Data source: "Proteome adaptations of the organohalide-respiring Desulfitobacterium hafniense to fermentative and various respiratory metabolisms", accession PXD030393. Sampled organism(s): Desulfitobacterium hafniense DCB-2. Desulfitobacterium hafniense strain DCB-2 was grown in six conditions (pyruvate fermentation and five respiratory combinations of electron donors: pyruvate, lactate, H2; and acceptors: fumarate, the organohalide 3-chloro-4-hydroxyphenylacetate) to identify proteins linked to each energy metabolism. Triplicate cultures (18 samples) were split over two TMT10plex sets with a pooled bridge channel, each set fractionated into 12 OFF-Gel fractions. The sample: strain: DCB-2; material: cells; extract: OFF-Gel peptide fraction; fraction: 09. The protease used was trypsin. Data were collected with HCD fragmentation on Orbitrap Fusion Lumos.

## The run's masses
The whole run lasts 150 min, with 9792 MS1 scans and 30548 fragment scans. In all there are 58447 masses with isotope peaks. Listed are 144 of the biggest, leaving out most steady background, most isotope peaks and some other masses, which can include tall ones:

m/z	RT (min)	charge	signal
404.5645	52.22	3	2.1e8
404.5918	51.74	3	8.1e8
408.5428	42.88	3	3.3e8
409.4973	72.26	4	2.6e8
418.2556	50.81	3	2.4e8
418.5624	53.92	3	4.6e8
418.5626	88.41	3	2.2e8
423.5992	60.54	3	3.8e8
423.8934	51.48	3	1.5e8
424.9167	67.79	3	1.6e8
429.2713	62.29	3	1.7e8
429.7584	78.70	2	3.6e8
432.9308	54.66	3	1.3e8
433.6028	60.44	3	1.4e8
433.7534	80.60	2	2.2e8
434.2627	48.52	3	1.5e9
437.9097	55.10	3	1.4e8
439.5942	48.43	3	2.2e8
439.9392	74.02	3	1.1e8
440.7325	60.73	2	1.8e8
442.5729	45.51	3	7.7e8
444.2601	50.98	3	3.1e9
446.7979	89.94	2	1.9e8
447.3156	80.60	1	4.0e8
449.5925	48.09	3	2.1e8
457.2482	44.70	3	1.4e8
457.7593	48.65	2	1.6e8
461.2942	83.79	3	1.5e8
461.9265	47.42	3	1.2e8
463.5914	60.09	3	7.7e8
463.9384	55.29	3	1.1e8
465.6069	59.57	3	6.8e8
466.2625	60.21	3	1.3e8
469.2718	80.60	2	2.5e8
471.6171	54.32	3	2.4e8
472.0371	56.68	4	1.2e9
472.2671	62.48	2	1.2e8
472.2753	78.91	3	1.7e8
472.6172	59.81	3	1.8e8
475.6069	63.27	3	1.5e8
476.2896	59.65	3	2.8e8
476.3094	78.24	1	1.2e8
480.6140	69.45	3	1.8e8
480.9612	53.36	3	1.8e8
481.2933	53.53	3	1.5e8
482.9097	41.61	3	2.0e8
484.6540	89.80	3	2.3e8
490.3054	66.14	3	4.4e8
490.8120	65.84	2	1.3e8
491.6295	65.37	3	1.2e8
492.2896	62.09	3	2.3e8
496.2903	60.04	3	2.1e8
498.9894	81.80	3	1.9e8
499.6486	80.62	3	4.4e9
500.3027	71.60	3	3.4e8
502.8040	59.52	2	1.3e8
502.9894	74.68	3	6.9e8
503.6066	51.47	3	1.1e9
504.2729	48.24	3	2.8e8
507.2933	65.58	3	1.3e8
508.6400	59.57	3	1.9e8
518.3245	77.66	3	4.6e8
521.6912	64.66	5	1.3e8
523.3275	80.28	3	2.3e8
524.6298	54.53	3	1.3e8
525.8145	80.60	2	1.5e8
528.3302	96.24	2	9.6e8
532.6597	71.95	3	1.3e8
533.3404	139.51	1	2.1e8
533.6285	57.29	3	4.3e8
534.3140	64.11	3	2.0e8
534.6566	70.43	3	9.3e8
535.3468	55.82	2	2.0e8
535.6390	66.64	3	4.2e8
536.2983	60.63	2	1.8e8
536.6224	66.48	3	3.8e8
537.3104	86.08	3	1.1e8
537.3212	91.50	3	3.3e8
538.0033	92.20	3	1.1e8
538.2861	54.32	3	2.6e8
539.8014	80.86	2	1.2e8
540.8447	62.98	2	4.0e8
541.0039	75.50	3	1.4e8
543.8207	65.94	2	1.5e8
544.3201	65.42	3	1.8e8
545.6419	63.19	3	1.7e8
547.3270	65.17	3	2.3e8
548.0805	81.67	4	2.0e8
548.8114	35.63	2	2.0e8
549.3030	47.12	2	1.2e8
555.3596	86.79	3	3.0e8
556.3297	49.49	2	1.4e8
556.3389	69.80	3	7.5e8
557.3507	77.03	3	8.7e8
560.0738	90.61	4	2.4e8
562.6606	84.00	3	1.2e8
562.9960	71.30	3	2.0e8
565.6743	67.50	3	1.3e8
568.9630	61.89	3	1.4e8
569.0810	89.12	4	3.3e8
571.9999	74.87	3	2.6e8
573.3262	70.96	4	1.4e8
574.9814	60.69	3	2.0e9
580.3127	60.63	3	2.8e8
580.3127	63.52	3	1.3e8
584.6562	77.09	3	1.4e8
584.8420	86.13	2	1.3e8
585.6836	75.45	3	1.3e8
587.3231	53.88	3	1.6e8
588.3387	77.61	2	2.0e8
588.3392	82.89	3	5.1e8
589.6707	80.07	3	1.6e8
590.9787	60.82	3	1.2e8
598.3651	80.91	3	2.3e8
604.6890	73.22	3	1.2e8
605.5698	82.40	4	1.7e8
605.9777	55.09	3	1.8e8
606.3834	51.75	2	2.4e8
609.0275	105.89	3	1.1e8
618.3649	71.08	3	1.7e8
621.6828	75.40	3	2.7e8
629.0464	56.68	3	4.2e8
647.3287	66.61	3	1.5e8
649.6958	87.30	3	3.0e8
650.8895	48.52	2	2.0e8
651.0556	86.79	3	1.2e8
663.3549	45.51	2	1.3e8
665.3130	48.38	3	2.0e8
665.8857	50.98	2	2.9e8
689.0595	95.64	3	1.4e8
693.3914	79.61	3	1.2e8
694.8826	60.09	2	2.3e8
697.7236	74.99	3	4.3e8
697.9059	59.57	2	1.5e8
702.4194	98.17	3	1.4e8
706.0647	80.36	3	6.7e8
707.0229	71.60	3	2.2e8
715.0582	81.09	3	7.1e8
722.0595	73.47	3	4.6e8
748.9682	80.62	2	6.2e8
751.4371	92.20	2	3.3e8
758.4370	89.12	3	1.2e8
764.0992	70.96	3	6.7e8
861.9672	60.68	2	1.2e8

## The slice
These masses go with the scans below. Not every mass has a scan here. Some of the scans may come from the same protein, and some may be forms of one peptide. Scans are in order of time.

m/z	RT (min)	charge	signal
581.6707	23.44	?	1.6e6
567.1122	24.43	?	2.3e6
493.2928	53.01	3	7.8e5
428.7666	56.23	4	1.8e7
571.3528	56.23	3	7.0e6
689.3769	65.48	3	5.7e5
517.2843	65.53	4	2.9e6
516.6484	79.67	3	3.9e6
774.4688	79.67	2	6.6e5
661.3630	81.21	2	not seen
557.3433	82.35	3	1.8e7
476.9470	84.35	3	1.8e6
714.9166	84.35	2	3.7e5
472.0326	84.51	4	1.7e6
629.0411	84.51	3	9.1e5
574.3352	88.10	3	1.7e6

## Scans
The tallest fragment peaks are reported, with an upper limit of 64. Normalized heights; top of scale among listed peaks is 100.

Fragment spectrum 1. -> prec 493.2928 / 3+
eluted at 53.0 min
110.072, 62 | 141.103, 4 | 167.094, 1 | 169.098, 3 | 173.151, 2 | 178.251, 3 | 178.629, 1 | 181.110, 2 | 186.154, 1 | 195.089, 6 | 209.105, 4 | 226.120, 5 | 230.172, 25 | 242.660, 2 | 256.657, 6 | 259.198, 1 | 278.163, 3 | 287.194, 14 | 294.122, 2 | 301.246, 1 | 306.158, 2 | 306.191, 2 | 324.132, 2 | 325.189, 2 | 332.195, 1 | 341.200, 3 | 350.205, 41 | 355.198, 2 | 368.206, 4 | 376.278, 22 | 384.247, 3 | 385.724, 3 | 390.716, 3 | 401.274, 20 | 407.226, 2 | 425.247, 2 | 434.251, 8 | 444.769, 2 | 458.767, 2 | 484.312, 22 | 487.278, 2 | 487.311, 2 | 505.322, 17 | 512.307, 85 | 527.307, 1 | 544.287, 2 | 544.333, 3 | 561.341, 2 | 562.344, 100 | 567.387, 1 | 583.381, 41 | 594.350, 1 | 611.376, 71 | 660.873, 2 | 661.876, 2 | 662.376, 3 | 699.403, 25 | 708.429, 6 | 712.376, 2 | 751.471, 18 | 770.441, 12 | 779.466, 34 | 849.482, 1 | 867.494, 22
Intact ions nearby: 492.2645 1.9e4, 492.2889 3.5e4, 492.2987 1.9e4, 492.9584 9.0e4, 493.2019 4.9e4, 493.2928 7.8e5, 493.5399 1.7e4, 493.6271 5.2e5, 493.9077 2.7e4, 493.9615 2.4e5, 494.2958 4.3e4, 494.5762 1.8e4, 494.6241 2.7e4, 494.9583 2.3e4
Candidate peptides:
  [+229.1629]-GPQVPAHGEK[+229.1629] [0.99]
Source protein: ABC transporter related (Dhaf_0113, B8FZ99)
Assigned peaks:
- y3, 562.344
- b3, 512.307
- b4, 611.376
- imm H, 110.072
- a4, 583.381
- y4++, 350.205
- b6, 779.466
- y4, 699.403
- whole tag, 230.172
- y6, 867.494
- a3, 484.312
- y1, 376.278
- a6, 751.471
- y2, 505.322
- b1, 287.194
- y5, 770.441
- y6++, 434.251
- int HG, 195.089
- b5, 708.429
- int PQ, 226.120
- int PA-CO, 141.103
- int AH, 209.105
- int PA, 169.098
- y5++, 385.724
- y4-H2O++, 341.200
- b2, 384.247
- y3-H2O, 544.333
- int PAH, 306.158
- int AH-CO, 181.110
- y2-H2O, 487.311
- int PQV, 325.189
- b7++, 458.767
- int HGE, 324.132
- y6-H2O++, 425.247
- b8++, 487.278
- b4-NH3, 594.350
- int HG-CO, 167.094
- a1, 259.198
- y6-H2O, 849.482

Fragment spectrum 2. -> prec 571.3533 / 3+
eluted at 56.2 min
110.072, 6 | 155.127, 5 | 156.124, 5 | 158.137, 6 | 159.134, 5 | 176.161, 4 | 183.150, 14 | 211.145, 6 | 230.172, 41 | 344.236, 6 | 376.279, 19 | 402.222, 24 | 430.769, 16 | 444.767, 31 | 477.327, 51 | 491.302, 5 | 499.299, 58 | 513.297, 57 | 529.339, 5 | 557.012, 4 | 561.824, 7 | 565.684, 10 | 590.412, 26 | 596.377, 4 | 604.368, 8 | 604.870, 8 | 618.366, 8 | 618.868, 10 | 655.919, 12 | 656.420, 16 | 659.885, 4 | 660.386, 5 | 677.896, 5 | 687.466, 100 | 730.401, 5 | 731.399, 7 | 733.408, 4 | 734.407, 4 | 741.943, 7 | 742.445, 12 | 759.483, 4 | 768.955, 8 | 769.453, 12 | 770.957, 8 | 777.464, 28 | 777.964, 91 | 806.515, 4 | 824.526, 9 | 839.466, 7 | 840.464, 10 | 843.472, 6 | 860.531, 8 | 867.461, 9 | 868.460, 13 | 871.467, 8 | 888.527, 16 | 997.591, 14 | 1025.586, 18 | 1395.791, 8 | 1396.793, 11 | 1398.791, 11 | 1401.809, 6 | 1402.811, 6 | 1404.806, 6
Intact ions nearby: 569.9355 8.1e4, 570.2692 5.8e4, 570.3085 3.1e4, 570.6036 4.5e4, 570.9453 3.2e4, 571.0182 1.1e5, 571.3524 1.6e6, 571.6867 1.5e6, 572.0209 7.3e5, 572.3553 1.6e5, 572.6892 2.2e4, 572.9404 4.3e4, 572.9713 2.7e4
Candidate peptides:
  [+229.1629]-GDK[+229.1629]EHPLTK[+229.1629] [0.99]
Source protein: Trimethylamine-N-oxide reductase (Cytochrome c) (Dhaf_4918, B8G0H6)
Assigned peaks:
- y4, 687.466
- b5++, 513.297
- y2, 477.327
- whole tag, 230.172
- b4++, 444.767
- y3, 590.412
- b2, 402.222
- y1, 376.279
- b5, 1025.586
- y7++ isotope, 656.420
- b4, 888.527
- a5, 997.591
- int PL-CO, 183.150
- y7++, 655.919
- b7++ isotope, 618.868
- y5, 824.526
- a4, 860.531
- b7++, 618.366
- b6++, 561.824
- y4++, 344.236
- imm H, 110.072
- int PL, 211.145
- b8-H2O++ isotope, 660.386
- y5-H2O, 806.515
- b3, 759.483
- b8-H2O++, 659.885

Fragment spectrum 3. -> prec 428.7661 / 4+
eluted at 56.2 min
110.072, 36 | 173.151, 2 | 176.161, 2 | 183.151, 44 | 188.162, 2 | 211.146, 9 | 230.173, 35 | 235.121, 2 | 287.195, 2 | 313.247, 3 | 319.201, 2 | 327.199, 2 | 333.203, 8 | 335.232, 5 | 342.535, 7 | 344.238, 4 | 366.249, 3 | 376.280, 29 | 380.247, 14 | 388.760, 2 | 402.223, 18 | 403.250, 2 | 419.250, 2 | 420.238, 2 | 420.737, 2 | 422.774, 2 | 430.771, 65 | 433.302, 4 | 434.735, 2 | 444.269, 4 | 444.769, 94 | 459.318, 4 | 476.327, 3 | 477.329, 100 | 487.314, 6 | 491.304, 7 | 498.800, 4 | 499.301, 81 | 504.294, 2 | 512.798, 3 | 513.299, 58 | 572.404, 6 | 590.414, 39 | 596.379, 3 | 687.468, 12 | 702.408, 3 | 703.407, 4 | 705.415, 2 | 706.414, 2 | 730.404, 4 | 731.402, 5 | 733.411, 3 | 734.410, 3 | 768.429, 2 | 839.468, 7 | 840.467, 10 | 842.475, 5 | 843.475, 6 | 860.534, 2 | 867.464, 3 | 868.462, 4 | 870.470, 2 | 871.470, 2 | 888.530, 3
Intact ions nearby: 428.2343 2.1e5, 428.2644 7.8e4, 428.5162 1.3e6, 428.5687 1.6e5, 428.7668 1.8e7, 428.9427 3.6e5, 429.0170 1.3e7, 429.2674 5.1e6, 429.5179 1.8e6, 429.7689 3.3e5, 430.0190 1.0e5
Same neutral mass as scan 2, in a different charge state and at about the same time. Shared peaks include scan 2's b4, b4++, b5++, y1, y2, y3, y4 and y4++.
Candidate peptides:
  [+229.1629]-GDK[+229.1629]EHPLTK[+229.1629] [0.99]
Source protein: Trimethylamine-N-oxide reductase (Cytochrome c) (Dhaf_4918, B8G0H6)
Assigned peaks:
- y2, 477.329
- b4++, 444.769
- b5++, 513.299
- int PL-CO, 183.151
- y3, 590.414
- imm H, 110.072
- whole tag, 230.173
- y1, 376.280
- b2, 402.223
- b3++, 380.247
- y4, 687.468
- int PL, 211.146
- b5+++, 342.535
- y3-H2O, 572.404
- int K[+229.1629]E, 487.314
- y4-H2O++, 335.232
- y2-H2O, 459.318
- y4++, 344.238
- b4, 888.530
- a4, 860.534
- b1, 287.195
- b5-H2O++, 504.294
- int HP, 235.121

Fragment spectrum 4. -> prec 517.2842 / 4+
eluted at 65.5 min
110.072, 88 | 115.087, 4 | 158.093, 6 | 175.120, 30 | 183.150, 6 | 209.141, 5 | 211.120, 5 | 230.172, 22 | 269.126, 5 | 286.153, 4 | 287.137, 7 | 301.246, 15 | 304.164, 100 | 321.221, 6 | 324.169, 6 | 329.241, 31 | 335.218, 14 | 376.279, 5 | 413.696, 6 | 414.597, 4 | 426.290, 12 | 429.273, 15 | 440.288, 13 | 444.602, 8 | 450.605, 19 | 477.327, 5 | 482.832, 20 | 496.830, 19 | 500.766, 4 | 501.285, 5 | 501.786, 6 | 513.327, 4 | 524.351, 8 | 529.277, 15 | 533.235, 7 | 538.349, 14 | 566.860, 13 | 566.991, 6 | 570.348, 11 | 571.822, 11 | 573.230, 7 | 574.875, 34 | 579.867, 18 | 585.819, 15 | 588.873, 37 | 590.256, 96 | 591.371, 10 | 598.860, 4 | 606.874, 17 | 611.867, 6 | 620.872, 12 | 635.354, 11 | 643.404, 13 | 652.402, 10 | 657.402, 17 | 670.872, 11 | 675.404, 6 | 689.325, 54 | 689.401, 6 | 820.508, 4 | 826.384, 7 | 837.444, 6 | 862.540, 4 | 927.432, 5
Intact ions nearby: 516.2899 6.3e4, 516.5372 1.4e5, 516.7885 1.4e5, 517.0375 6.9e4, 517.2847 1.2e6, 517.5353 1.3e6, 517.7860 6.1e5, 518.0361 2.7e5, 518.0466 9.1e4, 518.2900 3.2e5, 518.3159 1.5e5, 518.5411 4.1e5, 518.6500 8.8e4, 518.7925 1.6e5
Candidate peptides:
  [+229.1629]-VPSRPLLM[+15.9949]THVGNDER [0.99]
Source protein: NADH dehydrogenase (Ubiquinone) 30 kDa subunit (Dhaf_4284, B8FUL9)
Assigned peaks:
- y2, 304.164
- y5, 590.256
- imm H, 110.072
- y6, 689.325
- b1, 329.241
- y1, 175.120
- whole tag, 230.172
- b7++, 496.830
- a1, 301.246
- b4++, 335.218
- b6++, 440.288
- b9++, 620.872
- b2, 426.290
- b8++, 570.348
- b4-NH3, 652.402
- y7, 826.384
- y4, 533.235
- y5-NH3, 573.230
- y2-NH3, 287.137
- b9-H2O++, 611.867
- b10++, 689.401
- y1-NH3, 158.093
- y7++, 413.696
- y8, 927.432
- p-CH4SO++++, 501.285
- y2-H2O, 286.153
- b3, 513.327
- b6-NH3, 862.540

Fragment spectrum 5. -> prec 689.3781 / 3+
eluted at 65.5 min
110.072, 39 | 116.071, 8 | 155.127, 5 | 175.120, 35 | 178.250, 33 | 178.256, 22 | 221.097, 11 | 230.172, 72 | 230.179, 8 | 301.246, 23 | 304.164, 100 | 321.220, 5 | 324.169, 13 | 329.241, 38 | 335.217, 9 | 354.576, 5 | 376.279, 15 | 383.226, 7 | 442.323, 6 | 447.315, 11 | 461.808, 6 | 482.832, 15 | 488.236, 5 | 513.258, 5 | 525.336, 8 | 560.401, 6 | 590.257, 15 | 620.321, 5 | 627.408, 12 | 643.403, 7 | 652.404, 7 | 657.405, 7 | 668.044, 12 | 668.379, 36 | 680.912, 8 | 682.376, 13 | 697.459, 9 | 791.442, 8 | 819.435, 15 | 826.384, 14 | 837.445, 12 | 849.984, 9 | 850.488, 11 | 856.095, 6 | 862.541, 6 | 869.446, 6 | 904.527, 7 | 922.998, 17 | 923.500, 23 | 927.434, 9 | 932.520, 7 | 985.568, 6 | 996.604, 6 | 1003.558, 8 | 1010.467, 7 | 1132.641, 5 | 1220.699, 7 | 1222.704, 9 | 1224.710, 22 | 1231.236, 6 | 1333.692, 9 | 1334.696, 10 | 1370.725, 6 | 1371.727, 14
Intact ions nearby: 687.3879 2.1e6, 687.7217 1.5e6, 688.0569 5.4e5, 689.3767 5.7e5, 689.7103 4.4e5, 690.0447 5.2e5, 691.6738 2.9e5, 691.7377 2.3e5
The same neutral mass as scan 4, in a different charge state and at about the same time. The peaks in common include that scan's b1, b4++, y1, y2, y5, y7 and y8.
Candidate peptides:
  [+229.1629]-VPSRPLLM[+15.9949]THVGNDER [0.90]
Source protein: NADH dehydrogenase (Ubiquinone) 30 kDa subunit (Dhaf_4284, B8FUL9)
Assigned peaks:
- y2, 304.164
- whole tag, 230.172
- imm H, 110.072
- b1, 329.241
- y1, 175.120
- a1, 301.246
- y5, 590.257
- y7, 826.384
- y15-CH4SO++, 837.445
- p-CH4SO+++, 668.044
- y12-CH4SO isotope, 1334.696
- y8, 927.434
- y12-CH4SO, 1333.692
- b4++, 335.217
- b4-NH3, 652.404
- y9-CH4SO, 1010.467
- b6-NH3, 862.541
- y15++, 869.446

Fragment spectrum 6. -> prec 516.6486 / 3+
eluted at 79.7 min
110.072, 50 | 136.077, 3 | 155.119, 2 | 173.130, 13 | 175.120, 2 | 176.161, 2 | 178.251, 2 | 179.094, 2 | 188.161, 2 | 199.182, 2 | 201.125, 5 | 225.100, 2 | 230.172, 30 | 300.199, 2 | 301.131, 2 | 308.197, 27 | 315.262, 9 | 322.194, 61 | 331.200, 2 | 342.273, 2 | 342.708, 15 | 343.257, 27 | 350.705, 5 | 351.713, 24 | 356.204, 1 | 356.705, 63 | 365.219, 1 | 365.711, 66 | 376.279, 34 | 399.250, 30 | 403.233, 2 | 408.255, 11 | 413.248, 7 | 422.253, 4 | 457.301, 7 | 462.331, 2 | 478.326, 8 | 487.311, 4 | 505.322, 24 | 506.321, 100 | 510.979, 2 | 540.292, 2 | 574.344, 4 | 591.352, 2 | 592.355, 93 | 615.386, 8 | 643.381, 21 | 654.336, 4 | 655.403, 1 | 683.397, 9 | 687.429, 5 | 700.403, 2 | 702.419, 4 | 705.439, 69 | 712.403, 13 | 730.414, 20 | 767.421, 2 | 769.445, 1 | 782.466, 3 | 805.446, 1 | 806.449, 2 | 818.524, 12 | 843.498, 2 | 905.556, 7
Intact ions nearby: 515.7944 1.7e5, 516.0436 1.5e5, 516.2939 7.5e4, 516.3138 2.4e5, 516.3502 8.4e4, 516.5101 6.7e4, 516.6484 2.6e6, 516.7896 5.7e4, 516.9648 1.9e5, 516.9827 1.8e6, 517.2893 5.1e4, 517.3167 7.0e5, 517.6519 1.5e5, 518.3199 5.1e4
Candidate peptides:
  [+229.1629]-IYHSILSEK[+229.1629] [0.99]
Source protein: DegT/DnrJ/EryC1/StrS aminotransferase (Dhaf_1037, B8FZM3)
Assigned peaks:
- b2, 506.321
- y3, 592.355
- y4, 705.439
- b4++, 365.711
- b4-H2O++, 356.705
- b3++, 322.194
- imm H, 110.072
- y1, 376.279
- whole tag, 230.172
- b1, 343.257
- y2, 505.322
- b3, 643.381
- b4, 730.414
- b4-H2O, 712.403
- int SI-CO, 173.130
- y5, 818.524
- a1, 315.262
- a2, 478.326
- a3, 615.386
- b5-H2O++, 413.248
- y6, 905.556
- int SI, 201.125
- y4-H2O, 687.429
- a4, 702.419
- y3-H2O, 574.344
- b5++, 422.253
- y2-H2O, 487.311
- imm Y, 136.077
- b5, 843.498
- int HS, 225.100
- int YH, 301.131

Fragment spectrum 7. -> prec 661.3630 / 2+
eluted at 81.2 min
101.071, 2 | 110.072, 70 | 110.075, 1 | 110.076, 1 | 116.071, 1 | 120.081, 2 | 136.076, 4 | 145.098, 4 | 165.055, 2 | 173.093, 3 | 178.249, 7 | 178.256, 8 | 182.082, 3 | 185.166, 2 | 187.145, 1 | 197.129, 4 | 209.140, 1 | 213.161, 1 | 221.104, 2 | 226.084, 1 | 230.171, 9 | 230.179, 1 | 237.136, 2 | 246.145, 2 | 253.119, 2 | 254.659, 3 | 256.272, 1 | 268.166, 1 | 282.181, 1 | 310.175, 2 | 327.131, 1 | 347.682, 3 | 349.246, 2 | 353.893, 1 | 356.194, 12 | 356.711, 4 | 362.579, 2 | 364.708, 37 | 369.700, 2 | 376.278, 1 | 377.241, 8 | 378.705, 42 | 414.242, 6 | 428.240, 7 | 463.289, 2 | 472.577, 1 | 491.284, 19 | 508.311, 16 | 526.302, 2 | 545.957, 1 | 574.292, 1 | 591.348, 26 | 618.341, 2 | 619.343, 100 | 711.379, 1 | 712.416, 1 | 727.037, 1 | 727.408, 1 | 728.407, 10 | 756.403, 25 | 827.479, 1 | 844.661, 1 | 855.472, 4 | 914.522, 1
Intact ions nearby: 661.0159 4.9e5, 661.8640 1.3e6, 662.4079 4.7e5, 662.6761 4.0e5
Candidate peptides:
  [+229.1629]-FNQHVITAY [0.99]
Source protein: cysteine-S-conjugate beta-lyase (Dhaf_4223, B8FUG0)
Assigned peaks:
- b3, 619.343
- imm H, 110.072
- b4++, 378.705
- a3, 591.348
- b4, 756.403
- b2, 491.284
- a4, 728.407
- whole tag, 230.171
- b1, 377.241
- b5++, 428.240
- b5, 855.472
- int TA-CO, 145.098
- imm Y, 136.076
- y1, 182.082
- int TA, 173.093
- imm F, 120.081
- b4-H2O++, 369.700
- b7-H2O++, 526.302
- a1, 349.246
- int VI-CO, 185.166
- int HV, 237.136
- y2, 253.119
- imm Q, 101.071
- a2, 463.289
- int HV-CO, 209.140
- a5, 827.479
- int VI, 213.161

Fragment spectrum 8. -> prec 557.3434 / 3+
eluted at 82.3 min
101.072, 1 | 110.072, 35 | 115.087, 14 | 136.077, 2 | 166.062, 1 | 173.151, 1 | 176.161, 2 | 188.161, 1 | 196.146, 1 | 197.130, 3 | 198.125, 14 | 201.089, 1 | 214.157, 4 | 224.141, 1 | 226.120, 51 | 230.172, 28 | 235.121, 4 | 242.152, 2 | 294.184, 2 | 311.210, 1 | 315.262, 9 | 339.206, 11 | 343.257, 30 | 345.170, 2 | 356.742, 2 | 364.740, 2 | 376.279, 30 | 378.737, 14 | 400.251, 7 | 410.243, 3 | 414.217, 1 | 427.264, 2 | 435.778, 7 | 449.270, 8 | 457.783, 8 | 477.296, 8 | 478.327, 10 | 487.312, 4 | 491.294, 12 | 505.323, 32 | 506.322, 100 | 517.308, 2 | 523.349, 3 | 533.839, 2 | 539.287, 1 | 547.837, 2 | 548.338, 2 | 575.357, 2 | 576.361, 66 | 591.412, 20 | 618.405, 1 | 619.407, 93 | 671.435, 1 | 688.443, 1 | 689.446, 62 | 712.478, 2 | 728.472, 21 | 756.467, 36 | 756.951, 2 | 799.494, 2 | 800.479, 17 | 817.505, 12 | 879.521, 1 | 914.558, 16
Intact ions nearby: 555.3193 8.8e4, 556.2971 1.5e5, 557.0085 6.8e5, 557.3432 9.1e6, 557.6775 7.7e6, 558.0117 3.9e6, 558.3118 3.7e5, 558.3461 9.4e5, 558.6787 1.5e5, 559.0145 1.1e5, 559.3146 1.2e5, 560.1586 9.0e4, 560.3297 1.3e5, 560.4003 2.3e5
Candidate peptides:
  [+229.1629]-LYIHPQLAEK[+229.1629] [0.99]
Source protein: Trimethylamine-N-oxide reductase (Cytochrome c) (Dhaf_4918, B8G0H6)
Assigned peaks:
- b2, 506.322
- b3, 619.407
- y3, 576.361
- y4, 689.446
- int PQ, 226.120
- b4, 756.467
- imm H, 110.072
- y2, 505.323
- b1, 343.257
- y1, 376.279
- whole tag, 230.172
- a4, 728.472
- a3, 591.412
- y5-NH3, 800.479
- y6, 914.558
- b4++, 378.737
- int PQ-CO, 198.125
- b6++, 491.294
- y5, 817.505
- int PQL, 339.206
- a2, 478.327
- a1, 315.262
- y6-NH3++, 449.270
- y6++, 457.783
- y5-H2O++, 400.251
- y2-H2O, 487.312
- int QL-CO, 214.157
- int HP, 235.121
- int PQLA, 410.243
- b7++ isotope, 548.338
- y5-H2O, 799.494
- b7++, 547.837
- b5++, 427.264
- int QL, 242.152
- y7-H2O++, 517.308
- imm Y, 136.077
- int AE, 201.089
- int YIH, 414.217
- imm Q, 101.072
- y4-H2O, 671.435
- int PQLAE, 539.287

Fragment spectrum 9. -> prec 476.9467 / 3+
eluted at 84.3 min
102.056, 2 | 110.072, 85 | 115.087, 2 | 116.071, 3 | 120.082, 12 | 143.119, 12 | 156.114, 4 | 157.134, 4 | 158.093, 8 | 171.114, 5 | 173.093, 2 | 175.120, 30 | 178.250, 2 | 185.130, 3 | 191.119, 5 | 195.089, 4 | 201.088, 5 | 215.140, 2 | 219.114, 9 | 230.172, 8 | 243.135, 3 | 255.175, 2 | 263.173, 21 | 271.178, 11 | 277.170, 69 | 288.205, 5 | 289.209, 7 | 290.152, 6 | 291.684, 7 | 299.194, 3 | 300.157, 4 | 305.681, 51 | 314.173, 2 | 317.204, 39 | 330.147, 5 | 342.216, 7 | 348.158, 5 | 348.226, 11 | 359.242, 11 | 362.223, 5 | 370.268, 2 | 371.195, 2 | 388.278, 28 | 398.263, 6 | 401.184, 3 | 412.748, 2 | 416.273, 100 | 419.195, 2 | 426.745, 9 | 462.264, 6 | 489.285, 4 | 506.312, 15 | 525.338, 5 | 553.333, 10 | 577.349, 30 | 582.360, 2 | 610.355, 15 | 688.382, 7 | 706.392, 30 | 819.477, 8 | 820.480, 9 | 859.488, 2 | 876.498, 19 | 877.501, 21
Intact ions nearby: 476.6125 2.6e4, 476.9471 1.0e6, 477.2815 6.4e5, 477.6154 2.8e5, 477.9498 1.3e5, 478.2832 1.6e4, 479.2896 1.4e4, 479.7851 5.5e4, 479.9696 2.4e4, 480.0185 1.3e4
Candidate peptides:
  [+229.1629]-SVHGLEAFALR [0.99]
Source protein: Trimethylamine-N-oxide reductase (Cytochrome c) (Dhaf_4918, B8G0H6)
Assigned peaks:
- b2, 416.273
- imm H, 110.072
- b3++, 277.170
- b4++, 305.681
- b1, 317.204
- y1, 175.120
- y6, 706.392
- y5, 577.349
- a2, 388.278
- y8 isotope, 877.501
- y8, 876.498
- b4, 610.355
- y4, 506.312
- int GL-CO, 143.119
- imm F, 120.082
- y3, 359.242
- y2-NH3, 271.178
- b3, 553.333
- int AF, 219.114
- b6++, 426.745
- y7 isotope, 820.480
- whole tag, 230.172
- y1-NH3, 158.093
- y7, 819.477
- a1, 289.209
- y3-NH3, 342.216
- y6-H2O, 688.382
- b2-H2O, 398.263
- int AFA, 290.152
- b7++, 462.264
- b5++, 362.223
- int AF-CO, 191.119
- a3, 525.338
- int GL, 171.114
- int EAF, 348.158
- int EA, 201.088
- int EAF-H2O, 330.147
- y2, 288.205
- int AL-CO, 157.134
- int GLE, 300.157
- y4-NH3, 489.285
- int HG, 195.089
- int AL, 185.130
- int LE, 243.135
- int EAFA, 419.195
- int LEA, 314.173
- int EA-CO, 173.093
- int GLEA, 371.195
- imm E, 102.056
- int LE-CO, 215.140
- a4, 582.360

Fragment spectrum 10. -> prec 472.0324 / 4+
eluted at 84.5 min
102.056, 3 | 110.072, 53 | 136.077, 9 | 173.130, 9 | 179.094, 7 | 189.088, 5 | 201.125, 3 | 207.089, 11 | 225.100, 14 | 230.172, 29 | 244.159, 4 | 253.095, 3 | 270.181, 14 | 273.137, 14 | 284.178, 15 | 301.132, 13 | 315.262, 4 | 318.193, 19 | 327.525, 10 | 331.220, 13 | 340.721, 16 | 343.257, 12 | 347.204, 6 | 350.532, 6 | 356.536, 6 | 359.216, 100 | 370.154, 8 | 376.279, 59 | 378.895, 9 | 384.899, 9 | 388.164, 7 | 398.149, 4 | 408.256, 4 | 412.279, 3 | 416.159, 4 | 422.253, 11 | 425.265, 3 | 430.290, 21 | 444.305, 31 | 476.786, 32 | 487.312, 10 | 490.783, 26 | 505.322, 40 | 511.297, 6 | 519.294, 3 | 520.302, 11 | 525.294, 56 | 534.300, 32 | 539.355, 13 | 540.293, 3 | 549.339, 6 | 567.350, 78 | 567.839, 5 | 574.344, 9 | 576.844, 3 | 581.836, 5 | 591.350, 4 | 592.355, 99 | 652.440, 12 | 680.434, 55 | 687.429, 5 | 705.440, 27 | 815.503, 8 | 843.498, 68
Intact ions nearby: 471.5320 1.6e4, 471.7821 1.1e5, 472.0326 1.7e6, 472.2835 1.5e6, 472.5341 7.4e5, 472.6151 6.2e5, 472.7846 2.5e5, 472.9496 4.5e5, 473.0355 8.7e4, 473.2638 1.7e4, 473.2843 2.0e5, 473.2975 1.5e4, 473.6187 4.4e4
Compared with scan 6, the neutral mass is about 337.18 Da heavier. Recurring here: that scan's b1, y1, y2, y3 and y4. Shifted by that mass, divided by the ion's charge: that scan's b2 to 843.498 (b5 here), b3++ to 490.783 (b6++ here), b4++ to 534.300 (b7++ here).
Candidate peptides:
  [+229.1629]-LSHIYHSILSEK[+229.1629] [0.99]
Source protein: DegT/DnrJ/EryC1/StrS aminotransferase (Dhaf_1037, B8FZM3)
Assigned peaks:
- y3, 592.355
- b3, 567.350
- b5, 843.498
- y1, 376.279
- b7-H2O++, 525.294
- b4, 680.434
- imm H, 110.072
- y2, 505.322
- b7++, 534.300
- whole tag, 230.172
- y4, 705.440
- b6++, 490.783
- b2, 430.290
- b4++, 340.721
- b3++, 284.178
- int YH-CO, 273.137
- int SH, 225.100
- int YH, 301.132
- a3, 539.355
- b1, 343.257
- a4, 652.440
- int SH-H2O, 207.089
- b5++, 422.253
- y2-H2O, 487.312
- b6+++, 327.525
- y3-H2O, 574.344
- int SI-CO, 173.130
- imm Y, 136.077
- a5, 815.503
- int YHS-H2O, 370.154
- int YHS, 388.164
- b3-H2O, 549.339
- b7+++, 356.536
- b8-H2O++, 581.836
- y4-H2O, 687.429
- y2-H2O++, 244.159
- a1, 315.262
- int SI, 201.125
- imm E, 102.056
- b2-H2O, 412.279

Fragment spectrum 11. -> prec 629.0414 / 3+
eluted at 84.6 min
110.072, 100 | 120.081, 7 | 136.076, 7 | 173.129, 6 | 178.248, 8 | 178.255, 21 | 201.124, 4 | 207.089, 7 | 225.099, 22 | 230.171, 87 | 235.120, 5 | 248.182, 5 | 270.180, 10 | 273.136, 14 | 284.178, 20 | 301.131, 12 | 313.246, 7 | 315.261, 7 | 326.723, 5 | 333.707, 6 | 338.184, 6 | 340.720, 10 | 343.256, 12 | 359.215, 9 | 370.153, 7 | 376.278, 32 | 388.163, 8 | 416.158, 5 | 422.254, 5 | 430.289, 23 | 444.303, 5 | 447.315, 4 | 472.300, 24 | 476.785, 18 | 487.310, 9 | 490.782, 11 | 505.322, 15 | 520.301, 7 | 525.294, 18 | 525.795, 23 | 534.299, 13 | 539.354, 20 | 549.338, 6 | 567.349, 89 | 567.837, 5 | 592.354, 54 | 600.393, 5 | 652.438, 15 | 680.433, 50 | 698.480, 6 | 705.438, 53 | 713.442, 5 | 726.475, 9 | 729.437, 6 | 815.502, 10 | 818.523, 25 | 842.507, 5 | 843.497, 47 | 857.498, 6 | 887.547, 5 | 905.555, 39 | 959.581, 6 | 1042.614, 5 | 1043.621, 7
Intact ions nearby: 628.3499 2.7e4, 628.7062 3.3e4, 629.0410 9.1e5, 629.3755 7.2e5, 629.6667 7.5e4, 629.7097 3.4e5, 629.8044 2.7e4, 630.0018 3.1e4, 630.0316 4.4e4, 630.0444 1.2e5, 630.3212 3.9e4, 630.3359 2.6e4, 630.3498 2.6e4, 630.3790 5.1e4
The same neutral mass as scan 10, at another charge and at about the same time. The peaks in common include that scan's b5, b5++, b6++, b7++, y1, y2, y3 and y4.
Candidate peptides:
  [+229.1629]-LSHIYHSILSEK[+229.1629] [0.99]
Source protein: DegT/DnrJ/EryC1/StrS aminotransferase (Dhaf_1037, B8FZM3)
Assigned peaks:
- imm H, 110.072
- b3, 567.349
- whole tag, 230.171
- y3, 592.354
- y4, 705.438
- b4, 680.433
- b5, 843.497
- y6, 905.555
- y1, 376.278
- y5, 818.523
- b2, 430.289
- b7-H2O++ isotope, 525.795
- int SH, 225.099
- a3, 539.354
- b3++, 284.178
- b7-H2O++, 525.294
- a4, 652.438
- y2, 505.322
- int YH-CO, 273.136
- b7++, 534.299
- int YH, 301.131
- b1, 343.256
- b6++, 490.782
- b4++, 340.720
- a5, 815.502
- y2-H2O, 487.310
- int YHS, 388.163
- a1, 315.261
- imm Y, 136.076
- int SH-H2O, 207.089
- int YHS-H2O, 370.153
- int SHI, 338.184
- int SI-CO, 173.129
- b3-H2O, 549.338
- b5++, 422.254
- y6-H2O, 887.547
- y7, 1042.614
- int SI, 201.124

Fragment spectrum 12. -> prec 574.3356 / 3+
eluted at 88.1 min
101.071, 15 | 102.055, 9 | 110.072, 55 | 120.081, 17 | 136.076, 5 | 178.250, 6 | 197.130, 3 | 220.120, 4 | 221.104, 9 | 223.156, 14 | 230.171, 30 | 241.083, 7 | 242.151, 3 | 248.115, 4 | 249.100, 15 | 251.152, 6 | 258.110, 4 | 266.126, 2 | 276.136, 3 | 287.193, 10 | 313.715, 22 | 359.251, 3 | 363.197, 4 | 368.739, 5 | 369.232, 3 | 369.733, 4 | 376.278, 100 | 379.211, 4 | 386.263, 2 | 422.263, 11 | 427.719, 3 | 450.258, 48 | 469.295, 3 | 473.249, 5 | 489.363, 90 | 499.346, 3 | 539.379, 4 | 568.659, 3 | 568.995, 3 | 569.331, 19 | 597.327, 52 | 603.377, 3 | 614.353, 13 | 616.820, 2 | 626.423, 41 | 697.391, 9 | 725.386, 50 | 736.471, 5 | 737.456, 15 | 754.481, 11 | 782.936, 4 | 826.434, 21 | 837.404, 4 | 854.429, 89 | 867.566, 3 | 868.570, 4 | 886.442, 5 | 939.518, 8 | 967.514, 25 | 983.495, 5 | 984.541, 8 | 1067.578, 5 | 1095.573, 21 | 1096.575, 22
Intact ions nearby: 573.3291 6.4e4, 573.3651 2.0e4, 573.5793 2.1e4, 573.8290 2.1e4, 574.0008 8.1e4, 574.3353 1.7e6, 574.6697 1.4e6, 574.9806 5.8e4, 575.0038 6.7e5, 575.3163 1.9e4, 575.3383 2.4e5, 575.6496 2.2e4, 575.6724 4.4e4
Candidate peptides:
  [+229.1629]-GYFQELQHIK[+229.1629] [0.99]
Source protein: Sugar fermentation stimulation protein homolog (sfsA, B8FZM2)
Assigned peaks:
- y1, 376.278
- y2, 489.363
- b5, 854.429
- imm H, 110.072
- b3, 597.327
- b4, 725.386
- b2, 450.258
- y3, 626.423
- whole tag, 230.171
- b6, 967.514
- b7 isotope, 1096.575
- y3++, 313.715
- a5, 826.434
- b7, 1095.573
- a3, 569.331
- imm F, 120.081
- y4-NH3, 737.456
- imm Q, 101.071
- int HI-CO, 223.156
- a2, 422.263
- y4, 754.481
- b1, 287.193
- imm E, 102.055
- a4, 697.391
- a6, 939.518
- int HI, 251.152
- a7, 1067.578
- imm Y, 136.076
- y4-H2O, 736.471
- int LQH, 379.211
- b5-NH3, 837.404
- int QE, 258.110
- int FQ, 276.136
- y4-NH3++, 369.232
- int LQ, 242.151
- y5, 867.566
- p-NH3+++ isotope, 568.995
- y1-NH3, 359.251
- p-NH3+++, 568.659
- b8++, 616.820
- int QH, 266.126

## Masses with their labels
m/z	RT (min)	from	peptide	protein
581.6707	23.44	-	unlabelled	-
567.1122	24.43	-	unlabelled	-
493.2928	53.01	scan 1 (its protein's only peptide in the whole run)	[+229.1629]-GPQVPAHGEK[+229.1629]	ABC transporter related (B8FZ99) (rests on one peptide)
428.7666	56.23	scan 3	[+229.1629]-GDK[+229.1629]EHPLTK[+229.1629]	Trimethylamine-N-oxide reductase (Cytochrome c) (B8G0H6)
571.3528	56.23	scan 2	[+229.1629]-GDK[+229.1629]EHPLTK[+229.1629]	Trimethylamine-N-oxide reductase (Cytochrome c) (B8G0H6)
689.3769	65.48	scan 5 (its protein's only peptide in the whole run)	[+229.1629]-VPSRPLLM[+15.9949]THVGNDER	NADH dehydrogenase (Ubiquinone) 30 kDa subunit (B8FUL9) (rests on one peptide)
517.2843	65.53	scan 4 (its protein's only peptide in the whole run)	[+229.1629]-VPSRPLLM[+15.9949]THVGNDER	NADH dehydrogenase (Ubiquinone) 30 kDa subunit (B8FUL9) (rests on one peptide)
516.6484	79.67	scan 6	[+229.1629]-IYHSILSEK[+229.1629]	DegT/DnrJ/EryC1/StrS aminotransferase (B8FZM3)
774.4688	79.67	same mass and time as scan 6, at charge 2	[+229.1629]-IYHSILSEK[+229.1629]	DegT/DnrJ/EryC1/StrS aminotransferase (B8FZM3)
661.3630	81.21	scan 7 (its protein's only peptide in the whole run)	[+229.1629]-FNQHVITAY	cysteine-S-conjugate beta-lyase (B8FUG0) (rests on one peptide)
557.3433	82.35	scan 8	[+229.1629]-LYIHPQLAEK[+229.1629]	Trimethylamine-N-oxide reductase (Cytochrome c) (B8G0H6)
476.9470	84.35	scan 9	[+229.1629]-SVHGLEAFALR	Trimethylamine-N-oxide reductase (Cytochrome c) (B8G0H6)
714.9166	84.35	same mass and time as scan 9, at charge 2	[+229.1629]-SVHGLEAFALR	Trimethylamine-N-oxide reductase (Cytochrome c) (B8G0H6)
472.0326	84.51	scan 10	[+229.1629]-LSHIYHSILSEK[+229.1629]	DegT/DnrJ/EryC1/StrS aminotransferase (B8FZM3)
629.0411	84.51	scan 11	[+229.1629]-LSHIYHSILSEK[+229.1629]	DegT/DnrJ/EryC1/StrS aminotransferase (B8FZM3)
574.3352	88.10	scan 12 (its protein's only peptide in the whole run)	[+229.1629]-GYFQELQHIK[+229.1629]	sfsA (rests on one peptide)

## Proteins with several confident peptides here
- Scans 2, 3, 8 and 9: 3 peptides of Trimethylamine-N-oxide reductase (Cytochrome c) (Dhaf_4918, B8G0H6). These scans cover residues 32-40, 240-250 and 583-592 of its 668 residues.
- Scans 6, 10 and 11: 2 peptides of DegT/DnrJ/EryC1/StrS aminotransferase (Dhaf_1037, B8FZM3). These scans cover residues 269-280 of its 389 residues.